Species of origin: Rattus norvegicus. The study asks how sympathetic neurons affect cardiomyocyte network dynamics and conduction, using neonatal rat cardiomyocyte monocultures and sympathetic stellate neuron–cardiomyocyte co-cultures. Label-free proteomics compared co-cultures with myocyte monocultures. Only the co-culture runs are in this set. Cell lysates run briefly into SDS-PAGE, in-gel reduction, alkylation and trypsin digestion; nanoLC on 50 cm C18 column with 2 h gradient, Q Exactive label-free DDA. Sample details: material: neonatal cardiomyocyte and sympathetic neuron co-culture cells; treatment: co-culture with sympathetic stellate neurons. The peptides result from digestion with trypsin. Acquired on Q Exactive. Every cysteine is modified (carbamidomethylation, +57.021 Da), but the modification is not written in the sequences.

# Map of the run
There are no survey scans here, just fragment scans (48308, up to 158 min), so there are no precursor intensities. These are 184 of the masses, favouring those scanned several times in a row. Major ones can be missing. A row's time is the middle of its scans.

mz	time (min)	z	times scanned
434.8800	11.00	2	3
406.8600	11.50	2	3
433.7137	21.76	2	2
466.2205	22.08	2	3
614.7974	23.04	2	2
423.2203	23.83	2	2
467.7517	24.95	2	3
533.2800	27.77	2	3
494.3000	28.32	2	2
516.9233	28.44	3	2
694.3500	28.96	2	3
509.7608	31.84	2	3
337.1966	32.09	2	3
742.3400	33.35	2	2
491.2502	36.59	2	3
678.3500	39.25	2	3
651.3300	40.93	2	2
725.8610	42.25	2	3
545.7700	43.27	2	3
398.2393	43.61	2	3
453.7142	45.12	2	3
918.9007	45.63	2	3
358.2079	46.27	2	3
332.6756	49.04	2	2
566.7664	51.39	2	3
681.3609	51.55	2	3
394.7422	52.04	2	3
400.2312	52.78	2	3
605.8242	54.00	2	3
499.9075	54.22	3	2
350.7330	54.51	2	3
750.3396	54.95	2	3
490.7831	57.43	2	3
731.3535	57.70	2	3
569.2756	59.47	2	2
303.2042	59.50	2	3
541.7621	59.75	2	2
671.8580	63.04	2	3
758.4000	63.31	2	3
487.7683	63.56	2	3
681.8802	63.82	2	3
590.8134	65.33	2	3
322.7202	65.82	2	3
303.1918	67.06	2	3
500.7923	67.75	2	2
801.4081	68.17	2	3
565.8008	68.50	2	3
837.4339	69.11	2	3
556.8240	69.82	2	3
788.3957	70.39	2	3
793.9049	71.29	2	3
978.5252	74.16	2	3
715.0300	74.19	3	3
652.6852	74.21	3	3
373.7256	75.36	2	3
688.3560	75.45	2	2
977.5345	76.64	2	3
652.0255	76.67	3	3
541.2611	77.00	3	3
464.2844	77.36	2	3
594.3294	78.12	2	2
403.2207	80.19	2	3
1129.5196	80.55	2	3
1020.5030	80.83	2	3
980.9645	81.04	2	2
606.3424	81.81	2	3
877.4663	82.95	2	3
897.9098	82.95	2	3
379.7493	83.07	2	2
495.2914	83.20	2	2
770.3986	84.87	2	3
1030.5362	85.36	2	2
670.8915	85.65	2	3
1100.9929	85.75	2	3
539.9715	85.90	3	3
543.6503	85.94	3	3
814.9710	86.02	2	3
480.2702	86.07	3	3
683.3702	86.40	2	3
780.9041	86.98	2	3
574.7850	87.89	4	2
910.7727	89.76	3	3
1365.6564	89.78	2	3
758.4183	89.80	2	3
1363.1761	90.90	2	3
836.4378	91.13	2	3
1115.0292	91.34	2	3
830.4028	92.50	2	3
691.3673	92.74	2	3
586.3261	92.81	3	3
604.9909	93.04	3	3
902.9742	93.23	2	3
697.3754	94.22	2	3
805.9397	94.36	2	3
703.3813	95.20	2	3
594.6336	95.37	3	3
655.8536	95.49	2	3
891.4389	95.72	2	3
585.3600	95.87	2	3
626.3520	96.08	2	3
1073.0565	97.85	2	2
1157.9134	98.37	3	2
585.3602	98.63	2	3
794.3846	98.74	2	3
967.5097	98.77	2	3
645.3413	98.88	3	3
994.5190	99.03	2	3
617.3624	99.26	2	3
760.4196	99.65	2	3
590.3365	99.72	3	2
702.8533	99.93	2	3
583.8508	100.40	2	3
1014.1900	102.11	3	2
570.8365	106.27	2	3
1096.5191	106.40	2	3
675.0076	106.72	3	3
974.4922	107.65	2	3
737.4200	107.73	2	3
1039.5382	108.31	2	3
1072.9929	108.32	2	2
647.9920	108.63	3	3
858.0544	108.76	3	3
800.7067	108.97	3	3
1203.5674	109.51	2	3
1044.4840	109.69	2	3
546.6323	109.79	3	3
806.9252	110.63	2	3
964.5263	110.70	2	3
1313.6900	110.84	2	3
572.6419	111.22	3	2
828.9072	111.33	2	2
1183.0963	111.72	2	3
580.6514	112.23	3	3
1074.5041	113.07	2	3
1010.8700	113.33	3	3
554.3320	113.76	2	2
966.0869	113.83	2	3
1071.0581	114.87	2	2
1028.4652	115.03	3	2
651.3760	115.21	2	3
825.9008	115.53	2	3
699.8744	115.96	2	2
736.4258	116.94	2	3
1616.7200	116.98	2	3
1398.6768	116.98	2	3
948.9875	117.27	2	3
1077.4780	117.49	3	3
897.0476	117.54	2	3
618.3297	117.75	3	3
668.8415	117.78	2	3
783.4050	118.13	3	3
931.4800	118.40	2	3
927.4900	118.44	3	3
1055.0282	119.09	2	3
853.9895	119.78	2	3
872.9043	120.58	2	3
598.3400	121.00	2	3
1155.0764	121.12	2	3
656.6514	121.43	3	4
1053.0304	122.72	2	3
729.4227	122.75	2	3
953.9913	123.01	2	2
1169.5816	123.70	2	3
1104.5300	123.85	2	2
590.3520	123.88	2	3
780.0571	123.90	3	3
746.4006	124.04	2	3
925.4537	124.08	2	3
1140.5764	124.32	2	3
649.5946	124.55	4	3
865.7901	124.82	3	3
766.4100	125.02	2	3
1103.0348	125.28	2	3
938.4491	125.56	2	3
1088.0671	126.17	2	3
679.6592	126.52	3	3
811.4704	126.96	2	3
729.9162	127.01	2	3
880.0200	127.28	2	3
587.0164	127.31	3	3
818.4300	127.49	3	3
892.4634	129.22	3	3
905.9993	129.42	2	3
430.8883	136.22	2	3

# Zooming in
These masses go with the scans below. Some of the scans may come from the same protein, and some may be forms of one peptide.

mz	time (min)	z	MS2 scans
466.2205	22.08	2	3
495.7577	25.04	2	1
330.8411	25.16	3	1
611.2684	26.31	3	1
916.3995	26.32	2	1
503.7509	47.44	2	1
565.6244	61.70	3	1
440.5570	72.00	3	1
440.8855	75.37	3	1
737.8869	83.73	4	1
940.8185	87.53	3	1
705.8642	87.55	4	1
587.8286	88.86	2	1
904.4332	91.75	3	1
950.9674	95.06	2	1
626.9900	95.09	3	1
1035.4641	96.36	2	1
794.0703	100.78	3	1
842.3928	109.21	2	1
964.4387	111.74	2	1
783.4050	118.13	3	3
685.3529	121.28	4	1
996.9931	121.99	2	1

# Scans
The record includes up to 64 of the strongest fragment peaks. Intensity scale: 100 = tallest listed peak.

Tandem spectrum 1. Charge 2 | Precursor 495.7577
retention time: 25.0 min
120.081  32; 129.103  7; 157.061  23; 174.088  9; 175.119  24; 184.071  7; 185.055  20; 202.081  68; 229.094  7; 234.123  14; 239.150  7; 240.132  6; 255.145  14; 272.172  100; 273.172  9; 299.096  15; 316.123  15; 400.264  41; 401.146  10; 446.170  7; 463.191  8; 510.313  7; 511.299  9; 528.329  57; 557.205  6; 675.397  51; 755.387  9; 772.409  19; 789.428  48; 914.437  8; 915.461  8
Sequence: SNNFQKPR
Reliability: almost certain, 99%
Other possibilities: n/a
Fragment matches:
y(2) 272.172
b(2) 202.081
y(4) 528.329
y(5) 675.397
y(6) 789.428
y(3) 400.264
imm. F 120.081
y(1) 175.119
b(2)-17 185.055
y(6)-17 772.409
b(3)-17 299.096
b(3) 316.123
y(2)-17 255.145
a(2) 174.088
y(4)-17 511.299
b(4) 463.191
y(4)-18 510.313
b(2)-18 184.071
b(4)-17 446.170
NN internal 229.094

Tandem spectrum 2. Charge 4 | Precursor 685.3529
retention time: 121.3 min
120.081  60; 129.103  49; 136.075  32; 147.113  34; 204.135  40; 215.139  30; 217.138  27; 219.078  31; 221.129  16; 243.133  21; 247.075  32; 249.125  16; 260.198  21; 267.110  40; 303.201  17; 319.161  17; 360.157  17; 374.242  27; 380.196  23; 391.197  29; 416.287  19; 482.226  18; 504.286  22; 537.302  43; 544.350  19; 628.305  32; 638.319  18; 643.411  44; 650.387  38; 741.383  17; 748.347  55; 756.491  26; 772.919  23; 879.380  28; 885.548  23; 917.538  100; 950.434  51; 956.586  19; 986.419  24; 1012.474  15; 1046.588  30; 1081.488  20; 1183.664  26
Sequence: FDKIEDMAMLTFLHEPAVLYNLK
Reliability: almost certain, 99%
Other possibilities: n/a
Fragment matches:
y(8) 917.538
imm. F 120.081
b(6) 748.347
b(8) 950.434
y(1)-18 129.103
y(4) 537.302
HE internal 267.110
y(5) 650.387
y(1) 147.113
DM internal 247.075
imm. Y 136.075
DM-28 internal 219.078
LT internal 215.139
y(9) 1046.588
b(3) 391.197
b(7) 879.380
y(3) 374.242
y(10) 1183.664
y(13)(2+) 772.919
b(4) 504.286
y(2) 260.198
IE internal 243.133
b(9) 1081.488
TF internal 249.125
TF-28 internal 221.129

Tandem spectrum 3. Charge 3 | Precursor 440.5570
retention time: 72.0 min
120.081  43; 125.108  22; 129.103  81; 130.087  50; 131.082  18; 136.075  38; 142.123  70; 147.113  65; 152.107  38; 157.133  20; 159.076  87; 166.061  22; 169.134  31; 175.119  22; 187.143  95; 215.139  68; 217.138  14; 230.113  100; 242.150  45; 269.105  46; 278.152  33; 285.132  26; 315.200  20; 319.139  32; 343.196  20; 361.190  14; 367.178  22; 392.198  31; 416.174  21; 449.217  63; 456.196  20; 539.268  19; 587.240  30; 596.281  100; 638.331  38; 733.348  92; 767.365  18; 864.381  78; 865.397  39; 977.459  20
Sequence: LTGAIMHFGNMK
Reliability: almost certain, 99%
Other possibilities: n/a
Fragment matches:
y(5) 596.281
TGA internal 230.113
a(2) 187.143
y(6) 733.348
TG internal 159.076
y(1)-18 129.103
y(7) 864.381
b(2) 215.139
y(1) 147.113
y(4) 449.217
y(1)-17 130.087
MH internal 269.105
GAI internal 242.150
imm. F 120.081
y(2) 278.152
FGN internal 319.139
y(3) 392.198
HF internal 285.132
y(6)(2+) 367.178
MHF internal 416.174
HFGN internal 456.196
y(8) 977.459
a(4) 315.200
b(4) 343.196
TG-28 internal 131.082

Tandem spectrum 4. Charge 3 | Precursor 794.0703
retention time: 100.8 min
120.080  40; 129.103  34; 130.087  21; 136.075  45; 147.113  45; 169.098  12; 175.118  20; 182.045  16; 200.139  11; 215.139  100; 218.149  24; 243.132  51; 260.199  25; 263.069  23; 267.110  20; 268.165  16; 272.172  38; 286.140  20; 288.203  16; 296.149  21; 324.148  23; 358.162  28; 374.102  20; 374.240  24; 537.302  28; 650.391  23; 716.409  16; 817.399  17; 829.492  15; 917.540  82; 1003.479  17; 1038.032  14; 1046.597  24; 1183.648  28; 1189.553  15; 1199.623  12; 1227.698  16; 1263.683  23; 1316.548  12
Against scan 2, this peptide measures about 358.19 Da lighter. Recurring here: scan 2's y(1), y(2), y(3), y(4), y(5), y(8), y(9) and y(10).
Sequence: IEDM[Oxidation]AM[Oxidation]LTFLHEPAVLYNLK
Reliability: almost certain, 99%
Other possibilities: n/a
Fragment matches:
a(2) 215.139
y(8) 917.540
b(2) 243.132
imm. Y 136.075
y(1) 147.113
imm. F 120.080
y(1)-18 129.103
y(10) 1183.648
y(4) 537.302
b(3) 358.162
y(2) 260.199
y(3) 374.240
y(9) 1046.597
DM[Oxidation] internal 263.069
y(5) 650.391
y(1)-17 130.087
HE internal 267.110
PAV internal 268.165
PA internal 169.098

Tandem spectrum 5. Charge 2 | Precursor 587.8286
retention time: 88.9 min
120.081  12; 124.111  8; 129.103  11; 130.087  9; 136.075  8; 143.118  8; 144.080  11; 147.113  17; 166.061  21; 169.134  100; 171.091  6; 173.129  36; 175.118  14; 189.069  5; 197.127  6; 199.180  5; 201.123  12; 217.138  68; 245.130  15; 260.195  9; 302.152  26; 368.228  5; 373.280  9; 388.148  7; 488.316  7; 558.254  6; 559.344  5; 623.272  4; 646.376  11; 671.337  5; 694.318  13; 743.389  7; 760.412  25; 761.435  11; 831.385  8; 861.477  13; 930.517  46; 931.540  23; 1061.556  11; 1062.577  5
Sequence: LMGLNSADLLK
Reliability: almost certain, 99%
Other possibilities: n/a
Fragment matches:
a(2) 217.138
y(9) 930.517
b(3) 302.152
y(7) 760.412
y(1) 147.113
b(2) 245.130
y(1)-18 129.103
y(6) 646.376
y(10) 1061.556
y(1)-17 130.087
y(3) 373.280
y(2) 260.195
NSAD internal 388.148
y(4) 488.316
y(7)-17 743.389
y(5) 559.344
MG internal 189.069

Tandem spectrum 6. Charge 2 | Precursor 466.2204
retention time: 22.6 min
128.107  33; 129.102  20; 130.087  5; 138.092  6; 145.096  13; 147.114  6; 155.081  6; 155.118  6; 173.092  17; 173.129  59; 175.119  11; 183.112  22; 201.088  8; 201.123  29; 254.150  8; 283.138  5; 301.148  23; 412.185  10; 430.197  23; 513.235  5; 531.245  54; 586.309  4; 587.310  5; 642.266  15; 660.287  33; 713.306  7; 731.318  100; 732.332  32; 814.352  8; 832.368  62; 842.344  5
Sequence: VTAETEN[Ammonia-loss]GK
Reliability: more likely than not, 75%
Other possibilities: n/a
Fragment matches:
y(7) 731.318
y(8) 832.368
a(2) 173.129
y(5) 531.245
y(6) 660.287
b(2) 201.123
y(4) 430.197
y(3) 301.148
b(2)-18 183.112
y(1)-18 129.102
TA internal 173.092
y(6)-18 642.266
TA-28 internal 145.096
y(4)-18 412.185
y(8)-18 814.352
AE internal 201.088
b(3)-18 254.150
y(7)-18 713.306
y(1) 147.114
TA-18 internal 155.081
y(1)-17 130.087
y(5)-18 513.235

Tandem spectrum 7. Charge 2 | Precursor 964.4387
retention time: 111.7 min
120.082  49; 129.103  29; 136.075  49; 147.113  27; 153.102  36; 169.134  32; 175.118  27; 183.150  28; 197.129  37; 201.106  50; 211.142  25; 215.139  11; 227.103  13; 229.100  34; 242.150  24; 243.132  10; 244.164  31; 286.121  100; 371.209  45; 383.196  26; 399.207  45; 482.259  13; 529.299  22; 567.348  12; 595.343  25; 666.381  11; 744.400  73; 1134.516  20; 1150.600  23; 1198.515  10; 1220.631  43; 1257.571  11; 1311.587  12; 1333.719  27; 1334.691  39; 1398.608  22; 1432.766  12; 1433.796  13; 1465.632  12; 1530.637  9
Sequence: PMGIMSILEEECM[Oxidation]FPK
Reliability: highly likely, 90%
Other possibilities: PMGIMSILEEECMFP[Oxidation]K - less likely, 5%
The site of the modification is ambiguous.
Fragment matches, assuming the first:
b(3) 286.121
a(2) 201.106
imm. F 120.082
b(4) 399.207
a(4) 371.209
b(2) 229.100
y(2) 244.164
y(1)-18 129.103
y(1) 147.113
y(11) 1398.608
y(9)-64 1134.516
y(10) 1311.587
y(9) 1198.515

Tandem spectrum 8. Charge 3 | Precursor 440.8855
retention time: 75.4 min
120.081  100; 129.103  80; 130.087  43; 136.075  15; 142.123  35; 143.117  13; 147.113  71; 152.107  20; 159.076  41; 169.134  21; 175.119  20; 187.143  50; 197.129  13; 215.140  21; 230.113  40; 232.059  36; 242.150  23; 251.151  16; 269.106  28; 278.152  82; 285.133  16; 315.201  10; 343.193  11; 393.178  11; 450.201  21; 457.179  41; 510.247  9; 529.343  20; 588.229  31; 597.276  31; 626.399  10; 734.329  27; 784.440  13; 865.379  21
Relative to scan 3, the neutral mass is about 0.99 Da heavier. Recurring here: that scan's b(2), b(4), y(1) and y(2). Moved by the same mass: that scan's y(3) to 393.178, y(4) to 450.201, y(5) to 597.276, y(6) to 734.329, y(7) to 865.379.
Sequence: LTGAIMHFGN[Deamidated]MK
Reliability: almost certain, 99%
Other possibilities: n/a
Fragment matches:
imm. F 120.081
y(2) 278.152
y(1)-18 129.103
y(1) 147.113
a(2) 187.143
y(1)-17 130.087
TG internal 159.076
TGA internal 230.113
y(5) 597.276
MH internal 269.106
y(6) 734.329
GAI internal 242.150
y(4) 450.201
b(2) 215.140
y(7) 865.379
HF internal 285.133
b(2)-18 197.129
y(3) 393.178
b(4) 343.193
a(4) 315.201

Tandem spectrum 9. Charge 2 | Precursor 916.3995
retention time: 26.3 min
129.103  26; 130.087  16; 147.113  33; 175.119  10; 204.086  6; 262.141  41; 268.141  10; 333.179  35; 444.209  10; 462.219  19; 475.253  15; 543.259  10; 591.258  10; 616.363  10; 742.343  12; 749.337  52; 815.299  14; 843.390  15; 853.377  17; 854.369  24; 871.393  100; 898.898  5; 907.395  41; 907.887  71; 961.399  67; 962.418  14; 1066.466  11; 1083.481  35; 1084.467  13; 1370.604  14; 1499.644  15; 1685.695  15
Sequence: QREEQAEPDGTEEADK
Reliability: almost certain, 99%
Other possibilities: n/a
Fragment matches:
b(7) 871.393
parent-17(2+) 907.887
y(9) 961.399
y(7) 749.337
parent-18(2+) 907.395
y(2) 262.141
b(9) 1083.481
y(3) 333.179
y(1) 147.113
y(1)-18 129.103
b(7)-17 854.369
y(4) 462.219
b(7)-18 853.377
y(1)-17 130.087
b(15) 1685.695
b(13) 1499.644
b(12) 1370.604
b(6) 742.343
b(4) 543.259
b(2)-17 268.141
y(5) 591.258
y(4)-18 444.209

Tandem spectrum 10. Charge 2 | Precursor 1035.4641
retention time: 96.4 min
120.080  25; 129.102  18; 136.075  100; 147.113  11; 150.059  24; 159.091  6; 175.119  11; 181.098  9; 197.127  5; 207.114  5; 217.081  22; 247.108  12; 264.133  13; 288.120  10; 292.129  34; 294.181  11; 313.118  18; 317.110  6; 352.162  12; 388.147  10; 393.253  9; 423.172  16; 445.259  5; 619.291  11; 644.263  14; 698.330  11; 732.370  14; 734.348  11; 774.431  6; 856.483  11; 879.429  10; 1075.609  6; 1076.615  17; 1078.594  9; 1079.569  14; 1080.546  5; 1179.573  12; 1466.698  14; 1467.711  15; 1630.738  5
Sequence: SEAPPHIFSISDNAYQYM
Reliability: almost certain, 99%
Other possibilities: n/a
Fragment matches:
imm. Y 136.075
YQ internal 292.129
imm. F 120.080
y(1) 150.059
b(2) 217.081
y(2) 313.118
y(3)-18 423.172
b(14) iso1 1467.711
b(7) 732.370
b(10) 1079.569
b(14) 1466.698
YQ-28 internal 264.133
b(6) 619.291
b(13)(2+) 698.330
b(8) 879.429
SDNA internal 388.147
b(3) 288.120
SDN internal 317.110
PPHI internal 445.259

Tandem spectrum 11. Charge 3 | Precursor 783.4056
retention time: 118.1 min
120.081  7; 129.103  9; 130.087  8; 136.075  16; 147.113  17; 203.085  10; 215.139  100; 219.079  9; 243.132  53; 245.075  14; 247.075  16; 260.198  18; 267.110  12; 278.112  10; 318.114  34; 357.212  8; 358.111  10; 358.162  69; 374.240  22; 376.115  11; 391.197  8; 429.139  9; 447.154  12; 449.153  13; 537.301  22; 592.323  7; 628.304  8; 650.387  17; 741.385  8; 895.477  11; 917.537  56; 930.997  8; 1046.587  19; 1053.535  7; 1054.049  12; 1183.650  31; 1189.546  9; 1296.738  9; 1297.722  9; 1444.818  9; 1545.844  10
Relative to scan 4, the neutral mass is about 31.99 Da lighter. Recurring here: scan 4's y(1), y(2), y(3), y(4), y(5), y(8), y(9) and y(10).
Sequence: IEDMAMLTFLHEPAVLYNLK
Reliability: almost certain, 99%
Other possibilities: n/a
Fragment matches:
a(2) 215.139
b(3) 358.162
y(8) 917.537
b(2) 243.132
DMA internal 318.114
y(10) 1183.650
y(3) 374.240
y(4) 537.301
y(9) 1046.587
y(2) 260.198
y(5) 650.387
y(1) 147.113
imm. Y 136.075
DM internal 247.075
ED internal 245.075
DMAM internal 449.153
EDMA internal 447.154
HE internal 267.110
EDM internal 376.115
MA internal 203.085
YN internal 278.112
y(11) 1296.738
y(1)-18 129.103
DM-28 internal 219.079
y(3)-17 357.212
LYN internal 391.197
y(1)-17 130.087
imm. F 120.081
y(10)(2+) 592.323
y(18)(2+) 1053.535

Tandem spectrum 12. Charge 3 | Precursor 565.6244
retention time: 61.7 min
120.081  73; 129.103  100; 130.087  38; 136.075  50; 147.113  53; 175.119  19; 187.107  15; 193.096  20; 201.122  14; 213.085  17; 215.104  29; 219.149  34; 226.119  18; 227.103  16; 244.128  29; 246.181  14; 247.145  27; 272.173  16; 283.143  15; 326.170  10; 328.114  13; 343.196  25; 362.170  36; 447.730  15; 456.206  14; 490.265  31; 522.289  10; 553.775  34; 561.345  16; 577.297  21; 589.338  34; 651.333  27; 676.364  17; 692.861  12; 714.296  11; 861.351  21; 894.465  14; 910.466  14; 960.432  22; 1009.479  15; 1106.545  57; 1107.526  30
Sequence: KDVFVPDDKEEFVK
Reliability: almost certain, 99%
Other possibilities: n/a
Fragment matches:
y(1)-18 129.103
imm. F 120.081
y(9) 1106.545
y(1) 147.113
y(1)-17 130.087
DVF internal 362.170
y(9)(2+) 553.775
VF-28 internal 219.149
b(5) 589.338
b(4) 490.265
DV internal 215.104
b(2) 244.128
y(5) 651.333
VF internal 247.145
b(3) 343.196
b(2)-18 226.119
PD internal 213.085
b(2)-17 227.103
y(8) 1009.479
DV-28 internal 187.107
y(7)(2+) 447.730
PDDK internal 456.206
y(7) 894.465
y(2) 246.181
PDD internal 328.114
PDDKEE internal 714.296
y(4) 522.289
y(5)(2+) 326.170

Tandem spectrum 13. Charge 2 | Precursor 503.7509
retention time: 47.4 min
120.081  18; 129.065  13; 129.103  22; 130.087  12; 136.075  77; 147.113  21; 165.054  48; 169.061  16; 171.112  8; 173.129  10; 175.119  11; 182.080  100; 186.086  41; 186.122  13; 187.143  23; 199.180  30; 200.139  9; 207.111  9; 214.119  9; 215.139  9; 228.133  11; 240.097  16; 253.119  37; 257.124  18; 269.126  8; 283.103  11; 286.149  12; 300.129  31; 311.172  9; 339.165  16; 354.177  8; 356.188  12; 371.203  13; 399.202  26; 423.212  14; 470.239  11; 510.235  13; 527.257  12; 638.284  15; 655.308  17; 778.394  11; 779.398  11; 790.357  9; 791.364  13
Sequence: GQNVQQVAY
Reliability: almost certain, 99%
Other possibilities: n/a
Fragment matches:
y(1) 182.080
imm. Y 136.075
b(2) 186.086
y(2) 253.119
b(3) 300.129
b(4) 399.202
QQ internal 257.124
b(6) 655.308
b(2)-17 169.061
b(6)-17 638.284
a(4) 371.203
NV-28 internal 186.122
b(5)-17 510.235
b(5) 527.257
VQ internal 228.133
b(3)-17 283.103
VQ-28 internal 200.139
NV internal 214.119
VA internal 171.112

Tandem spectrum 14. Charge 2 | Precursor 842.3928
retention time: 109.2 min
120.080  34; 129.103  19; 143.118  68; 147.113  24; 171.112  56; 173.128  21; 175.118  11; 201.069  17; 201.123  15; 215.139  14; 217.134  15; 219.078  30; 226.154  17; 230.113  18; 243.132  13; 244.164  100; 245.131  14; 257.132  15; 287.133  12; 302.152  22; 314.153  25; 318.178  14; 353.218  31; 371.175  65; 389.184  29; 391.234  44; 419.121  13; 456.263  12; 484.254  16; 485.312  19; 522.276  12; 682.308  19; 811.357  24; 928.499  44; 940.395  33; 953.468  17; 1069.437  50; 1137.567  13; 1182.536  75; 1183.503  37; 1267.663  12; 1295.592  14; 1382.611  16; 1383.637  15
Sequence: GIMSILEEECMFPK
Reliability: almost certain, 99%
Other possibilities: n/a
Fragment matches:
y(2) 244.164
y(9) 1182.536
a(2) 143.118
b(4)-18 371.175
b(2) 171.112
y(8) 1069.437
y(3) 391.234
imm. F 120.080
y(7) 940.395
MS internal 219.078
b(4) 389.184
y(1) 147.113
y(6) 811.357
b(3) 302.152
SI-28 internal 173.128
y(5) 682.308
y(1)-18 129.103
y(2)-18 226.154
MS-18 internal 201.069
b(5)-18 484.254
y(11) 1382.611
SI internal 201.123
y(10) 1295.592
LE-28 internal 215.139
IM internal 245.131
LE internal 243.132
EEC internal 419.121
y(4) 522.276

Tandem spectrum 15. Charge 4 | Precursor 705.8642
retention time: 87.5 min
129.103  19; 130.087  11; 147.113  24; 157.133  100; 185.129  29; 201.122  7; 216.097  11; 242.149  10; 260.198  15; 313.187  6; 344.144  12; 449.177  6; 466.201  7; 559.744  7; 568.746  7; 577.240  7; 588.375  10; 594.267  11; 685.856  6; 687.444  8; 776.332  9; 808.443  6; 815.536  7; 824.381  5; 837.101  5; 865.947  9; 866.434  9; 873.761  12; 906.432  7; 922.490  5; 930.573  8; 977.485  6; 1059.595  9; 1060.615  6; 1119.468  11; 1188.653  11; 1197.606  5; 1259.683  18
Sequence: ALQEAHQQALDDLQAEEDKVNTLIK
Reliability: almost certain, 99%
Other possibilities: n/a
Fragment matches:
a(2) 157.133
b(2) 185.129
y(1) 147.113
y(1)-18 129.103
y(11) 1259.683
y(2) 260.198
LDD internal 344.144
y(1)-17 130.087
NT internal 216.097
y(10) 1188.653
LQ internal 242.149
y(5) 588.375
y(15)(2+) 865.947
y(9) 1059.595
y(6) 687.444
y(8) 930.573
b(8) 906.432
y(7) 815.536
b(9) 977.485
y(12)-17(2+) 685.856
y(14)(2+) 808.443
b(3) 313.187
y(16)(2+) 922.490

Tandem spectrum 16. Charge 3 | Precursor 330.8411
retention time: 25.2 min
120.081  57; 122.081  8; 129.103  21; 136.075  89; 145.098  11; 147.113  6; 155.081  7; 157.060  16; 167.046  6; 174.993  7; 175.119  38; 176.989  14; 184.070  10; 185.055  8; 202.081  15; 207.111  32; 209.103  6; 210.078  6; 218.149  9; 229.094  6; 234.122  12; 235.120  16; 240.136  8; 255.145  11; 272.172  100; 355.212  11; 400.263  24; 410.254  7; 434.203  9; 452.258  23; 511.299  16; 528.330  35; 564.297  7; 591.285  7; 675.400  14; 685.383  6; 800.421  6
The same neutral mass as scan 1, in a different charge state and at about the same time. The peaks in common include scan 1's b(2), y(1), y(2), y(3), y(4) and y(5).
Sequence: SNNFQKPR
Reliability: almost certain, 99%
Other possibilities: n/a
Fragment matches:
y(2) 272.172
imm. F 120.081
y(1) 175.119
y(4) 528.330
y(3) 400.263
y(4)-17 511.299
b(2) 202.081
y(5) 675.400
y(2)-17 255.145
b(2)-18 184.070
b(2)-17 185.055
NN internal 229.094

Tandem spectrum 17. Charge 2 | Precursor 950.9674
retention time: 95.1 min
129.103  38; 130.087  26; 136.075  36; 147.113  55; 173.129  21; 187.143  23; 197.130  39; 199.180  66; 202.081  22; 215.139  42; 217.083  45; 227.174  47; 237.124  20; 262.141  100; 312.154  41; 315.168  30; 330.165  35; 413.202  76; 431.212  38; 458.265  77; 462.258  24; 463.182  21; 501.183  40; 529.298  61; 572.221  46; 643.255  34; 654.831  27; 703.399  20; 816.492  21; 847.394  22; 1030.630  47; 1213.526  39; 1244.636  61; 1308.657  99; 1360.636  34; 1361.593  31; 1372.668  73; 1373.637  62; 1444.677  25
Sequence: LLSNLFANYAGADAPVDK + a sodium ion in place of a proton (+21.982 Da) (site open)
Reliability: about even, 40%
Other possibilities: n/a
Fragment matches:
y(2) 262.141
y(4) 458.265
b(13) 1372.668
a(2) 199.180
y(5) 529.298
y(1) 147.113
b(2) 227.174
PVD internal 312.154
y(12) 1213.526
y(1)-18 129.103
imm. Y 136.075
y(13) 1360.636
LSN internal 315.168
y(1)-17 130.087
y(9)-18 847.394

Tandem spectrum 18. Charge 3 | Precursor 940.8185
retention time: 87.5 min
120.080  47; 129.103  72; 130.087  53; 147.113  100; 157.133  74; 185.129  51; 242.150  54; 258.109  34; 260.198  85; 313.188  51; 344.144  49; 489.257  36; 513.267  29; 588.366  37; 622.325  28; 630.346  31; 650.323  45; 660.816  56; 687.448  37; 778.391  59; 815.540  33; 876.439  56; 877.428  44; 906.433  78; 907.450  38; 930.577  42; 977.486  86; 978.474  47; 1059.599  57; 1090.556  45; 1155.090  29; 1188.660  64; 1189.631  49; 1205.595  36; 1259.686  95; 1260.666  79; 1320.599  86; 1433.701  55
The same neutral mass as scan 15, at another charge and at about the same time. The peaks in common include scan 15's y(2), y(5), y(6), y(7), y(8), y(9), y(10) and y(11).
Sequence: ALQEAHQQALDDLQAEEDKVNTLIK
Reliability: almost certain, 99%
Other possibilities: n/a
Fragment matches:
y(1) 147.113
y(11) 1259.686
b(9) 977.486
b(12) 1320.599
y(2) 260.198
b(8) 906.433
a(2) 157.133
y(1)-18 129.103
y(10) 1188.660
b(7) 778.391
y(9) 1059.599
b(12)(2+) 660.816
b(13) 1433.701
LQ internal 242.150
y(1)-17 130.087
b(3) 313.188
b(2) 185.129
LDD internal 344.144
b(6) 650.323
b(10) 1090.556
y(8) 930.577
y(5) 588.366
y(6) 687.448
b(11) 1205.595
QE internal 258.109
y(7) 815.540
y(11)(2+) 630.346
b(5) 513.267

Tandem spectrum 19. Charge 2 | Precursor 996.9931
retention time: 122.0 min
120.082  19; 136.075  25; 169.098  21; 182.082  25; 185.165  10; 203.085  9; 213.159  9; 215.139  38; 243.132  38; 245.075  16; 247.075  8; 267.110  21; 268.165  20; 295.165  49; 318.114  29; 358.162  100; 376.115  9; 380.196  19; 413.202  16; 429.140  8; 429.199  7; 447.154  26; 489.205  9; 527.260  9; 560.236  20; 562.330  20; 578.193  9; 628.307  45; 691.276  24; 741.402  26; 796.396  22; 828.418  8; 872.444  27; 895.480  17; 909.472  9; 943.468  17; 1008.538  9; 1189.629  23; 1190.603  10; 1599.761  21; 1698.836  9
Against scan 11, the neutral mass is about 355.22 Da lighter. Recurring here: scan 11's b(2) and b(3). Shifted by that mass: scan 11's y(4) to 182.082 (y(1) here), y(5) to 295.165 (y(2) here), y(10) to 828.418 (y(7) here).
Sequence: IEDMAMLTFLHEPAVLY
Reliability: almost certain, 99%
Other possibilities: n/a
Fragment matches:
b(3) 358.162
y(2) 295.165
a(2) 215.139
b(2) 243.132
DMA internal 318.114
EDMA internal 447.154
imm. Y 136.075
y(1) 182.082
b(6) 691.276
y(10) 1189.629
b(14) 1599.761
HE internal 267.110
PA internal 169.098
b(5) 560.236
y(5) 562.330
PAV internal 268.165
imm. F 120.082
LHE internal 380.196
ED internal 245.075
VL-28 internal 185.165
b(4) 489.205
MA internal 203.085
b(15) 1698.836
VL internal 213.159
FLHE internal 527.260
y(7) 828.418
DM internal 247.075

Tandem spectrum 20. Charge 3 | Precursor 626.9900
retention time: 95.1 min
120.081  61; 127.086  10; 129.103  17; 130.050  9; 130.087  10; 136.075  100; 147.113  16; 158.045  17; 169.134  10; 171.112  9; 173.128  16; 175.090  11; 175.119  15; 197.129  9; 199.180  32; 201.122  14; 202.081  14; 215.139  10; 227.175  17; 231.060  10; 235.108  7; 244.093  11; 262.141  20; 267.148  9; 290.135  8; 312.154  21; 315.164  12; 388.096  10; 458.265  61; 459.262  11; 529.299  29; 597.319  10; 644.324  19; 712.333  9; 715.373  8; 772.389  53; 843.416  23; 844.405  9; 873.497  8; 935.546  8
Sequence: LLSNLFANYAGADAPVDK
Reliability: almost certain, 99%
Other possibilities: n/a
Fragment matches:
imm. Y 136.075
y(4) 458.265
imm. F 120.081
y(8) 772.389
a(2) 199.180
y(5) 529.299
y(9) 843.416
PVD internal 312.154
y(2) 262.141
y(6) 644.324
y(1)-18 129.103
b(2) 227.175
y(1) 147.113
LS-28 internal 173.128
LS internal 201.122
SN internal 202.081
GAD internal 244.093
PV-28 internal 169.134
y(1)-17 130.087
PV internal 197.129
y(7) 715.373
b(8) 873.497
YA internal 235.108

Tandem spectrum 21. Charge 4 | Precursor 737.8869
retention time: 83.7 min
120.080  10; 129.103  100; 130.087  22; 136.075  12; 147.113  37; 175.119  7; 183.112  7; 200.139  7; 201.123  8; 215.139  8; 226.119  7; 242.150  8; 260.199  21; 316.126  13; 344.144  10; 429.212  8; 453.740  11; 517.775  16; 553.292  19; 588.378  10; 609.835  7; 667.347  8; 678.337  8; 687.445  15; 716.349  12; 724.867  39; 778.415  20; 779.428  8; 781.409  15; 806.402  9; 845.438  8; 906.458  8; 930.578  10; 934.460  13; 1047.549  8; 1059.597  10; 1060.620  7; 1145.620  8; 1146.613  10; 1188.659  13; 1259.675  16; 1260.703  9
Compared with scan 18, this peptide measures about 128.08 Da heavier. The peaks in common include scan 18's y(1), y(2), y(5), y(6), y(8), y(9), y(10) and y(11). Shifted by that mass, divided by the ion's charge: that scan's b(6) to 778.415 (b(7) here), b(12)(2+) to 724.867 (b(13)(2+) here).
Sequence: KALQEAHQQALDDLQAEEDKVNTLIK
Reliability: almost certain, 99%
Other possibilities: n/a
Fragment matches:
y(1)-18 129.103
b(13)(2+) 724.867
y(1) 147.113
y(1)-17 130.087
y(2) 260.199
b(7) 778.415
b(10)(2+) 553.292
y(11) 1259.675
b(9)(2+) 517.775
b(14)(2+) 781.409
y(6) 687.445
y(10) 1188.659
b(13)-17(2+) 716.349
b(8)(2+) 453.740
y(9) 1059.597
LDD internal 344.144
y(8) 930.578
y(5) 588.378
b(15)(2+) 845.438
LQ internal 242.150
TL internal 215.139
b(12)(2+) 667.347
b(2)-17 183.112
b(11)(2+) 609.835
b(2) 200.139

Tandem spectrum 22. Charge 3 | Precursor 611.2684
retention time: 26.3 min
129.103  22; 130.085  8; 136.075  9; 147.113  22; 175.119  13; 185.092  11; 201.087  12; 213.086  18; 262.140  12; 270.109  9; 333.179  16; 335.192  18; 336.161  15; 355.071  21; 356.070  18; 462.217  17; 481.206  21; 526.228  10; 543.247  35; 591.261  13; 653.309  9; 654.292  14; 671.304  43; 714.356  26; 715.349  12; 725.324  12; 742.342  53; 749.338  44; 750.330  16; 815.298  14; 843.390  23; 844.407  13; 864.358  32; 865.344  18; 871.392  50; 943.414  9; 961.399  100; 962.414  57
The same neutral mass as scan 9, in a different charge state and at about the same time. Shared peaks include that scan's b(7), y(1), y(2), y(3), y(4), y(5), y(7) and y(9).
Sequence: QREEQAEPDGTEEADK
Reliability: almost certain, 99%
Other possibilities: n/a
Fragment matches:
y(9) 961.399
b(6) 742.342
b(7) 871.392
y(7) 749.338
b(5) 671.304
b(4) 543.247
y(8) 864.358
a(6) 714.356
a(7) 843.390
y(1) 147.113
y(1)-18 129.103
y(9)(2+) 481.206
PD internal 213.086
y(4) 462.217
y(3) 333.179
b(13)(2+) 750.330
b(5)(2+) 336.161
b(5)-17 654.292
y(5) 591.261
AE internal 201.087
y(2) 262.140
b(6)-17 725.324
PD-28 internal 185.092
b(4)-17 526.228
y(9)-18 943.414
b(5)-18 653.309
PDG internal 270.109
y(1)-17 130.085

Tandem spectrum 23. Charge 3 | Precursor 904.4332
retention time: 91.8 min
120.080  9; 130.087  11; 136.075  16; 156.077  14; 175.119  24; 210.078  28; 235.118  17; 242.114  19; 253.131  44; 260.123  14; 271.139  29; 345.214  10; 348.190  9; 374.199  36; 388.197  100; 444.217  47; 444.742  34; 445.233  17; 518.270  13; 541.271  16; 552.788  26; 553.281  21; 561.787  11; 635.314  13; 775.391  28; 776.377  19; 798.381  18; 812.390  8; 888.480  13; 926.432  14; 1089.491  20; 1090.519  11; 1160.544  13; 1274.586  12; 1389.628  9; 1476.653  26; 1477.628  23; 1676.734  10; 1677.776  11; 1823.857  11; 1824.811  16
Sequence: RSEAPPHIFSISDNAYQYMLTDR
Reliability: almost certain, 99%
Other possibilities: n/a
Fragment matches:
b(7)(2+) 388.197
b(4) 444.217
b(8)(2+) 444.742
b(5)(2+) 271.139
b(7) 775.391
y(12) 1476.653
b(10)-18(2+) 552.788
y(1) 175.119
b(10)-17(2+) 553.281
y(8) 1089.491
b(14)(2+) 776.377
y(6) 798.381
PH internal 235.118
b(5) 541.271
imm. Y 136.075
y(7) 926.432
y(5) 635.314
y(9) 1160.544
b(9)(2+) 518.270
b(8) 888.480
y(10) 1274.586
y(15) 1823.857
b(10)(2+) 561.787
y(14) 1676.734
imm. F 120.080
IFS internal 348.190
y(11) 1389.628

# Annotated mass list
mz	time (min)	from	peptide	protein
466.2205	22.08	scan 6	VTAETEN[Ammonia-loss]GK (uncertain)	Myh7 (or a close relative), if the peptide is right
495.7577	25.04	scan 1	SNNFQKPR	Myh7 (or a close relative)
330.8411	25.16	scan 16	SNNFQKPR	Myh7 (or a close relative)
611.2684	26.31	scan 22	QREEQAEPDGTEEADK	Myh7
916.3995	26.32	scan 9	QREEQAEPDGTEEADK	Myh7
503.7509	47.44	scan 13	GQNVQQVAY	Myh7
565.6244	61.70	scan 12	KDVFVPDDKEEFVK	Myh7
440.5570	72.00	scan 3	LTGAIMHFGNMK	Myh7
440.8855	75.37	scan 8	LTGAIMHFGN[Deamidated]MK	Myh7
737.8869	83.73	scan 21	KALQEAHQQALDDLQAEEDKVNTLIK	a variant or close relative of Myh7
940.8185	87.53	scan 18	ALQEAHQQALDDLQAEEDKVNTLIK	a variant or close relative of Myh7
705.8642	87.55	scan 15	ALQEAHQQALDDLQAEEDKVNTLIK	a variant or close relative of Myh7
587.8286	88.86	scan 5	LMGLNSADLLK	Myh7 (or a close relative)
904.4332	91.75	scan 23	RSEAPPHIFSISDNAYQYMLTDR	Myh7 (or a close relative)
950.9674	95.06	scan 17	LLSNLFANYAGADAPVDK plus a sodium ion in place of a proton (+21.982 Da), site not determined (only a guess)	Myh7, if the peptide is right
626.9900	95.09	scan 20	LLSNLFANYAGADAPVDK	Myh7
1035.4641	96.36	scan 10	SEAPPHIFSISDNAYQYM	Myh7 (or a close relative)
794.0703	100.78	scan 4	IEDM[Oxidation]AM[Oxidation]LTFLHEPAVLYNLK	Myh7 (or a close relative)
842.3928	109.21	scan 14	GIMSILEEECMFPK	Myh7 (or a close relative)
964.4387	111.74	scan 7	PMGIMSILEEECM[Oxidation]FPK (site uncertain)	Myh7 (or a close relative)
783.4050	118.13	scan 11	IEDMAMLTFLHEPAVLYNLK	Myh7 (or a close relative)
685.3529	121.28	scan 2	FDKIEDMAMLTFLHEPAVLYNLK	Myh7 (or a close relative)
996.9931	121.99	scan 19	IEDMAMLTFLHEPAVLY	Myh7 (or a close relative)

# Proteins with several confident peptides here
- Scans 1, 2, 3, 4, 5, 7, 8, 9, 10, 11, 12, 13, 14, 15, 16, 18, 19, 20, 21, 22 and 23: 16 peptides of Myosin-7 (Myh7, P02564) or of its close relatives. Scans 6 and 17 may belong here too.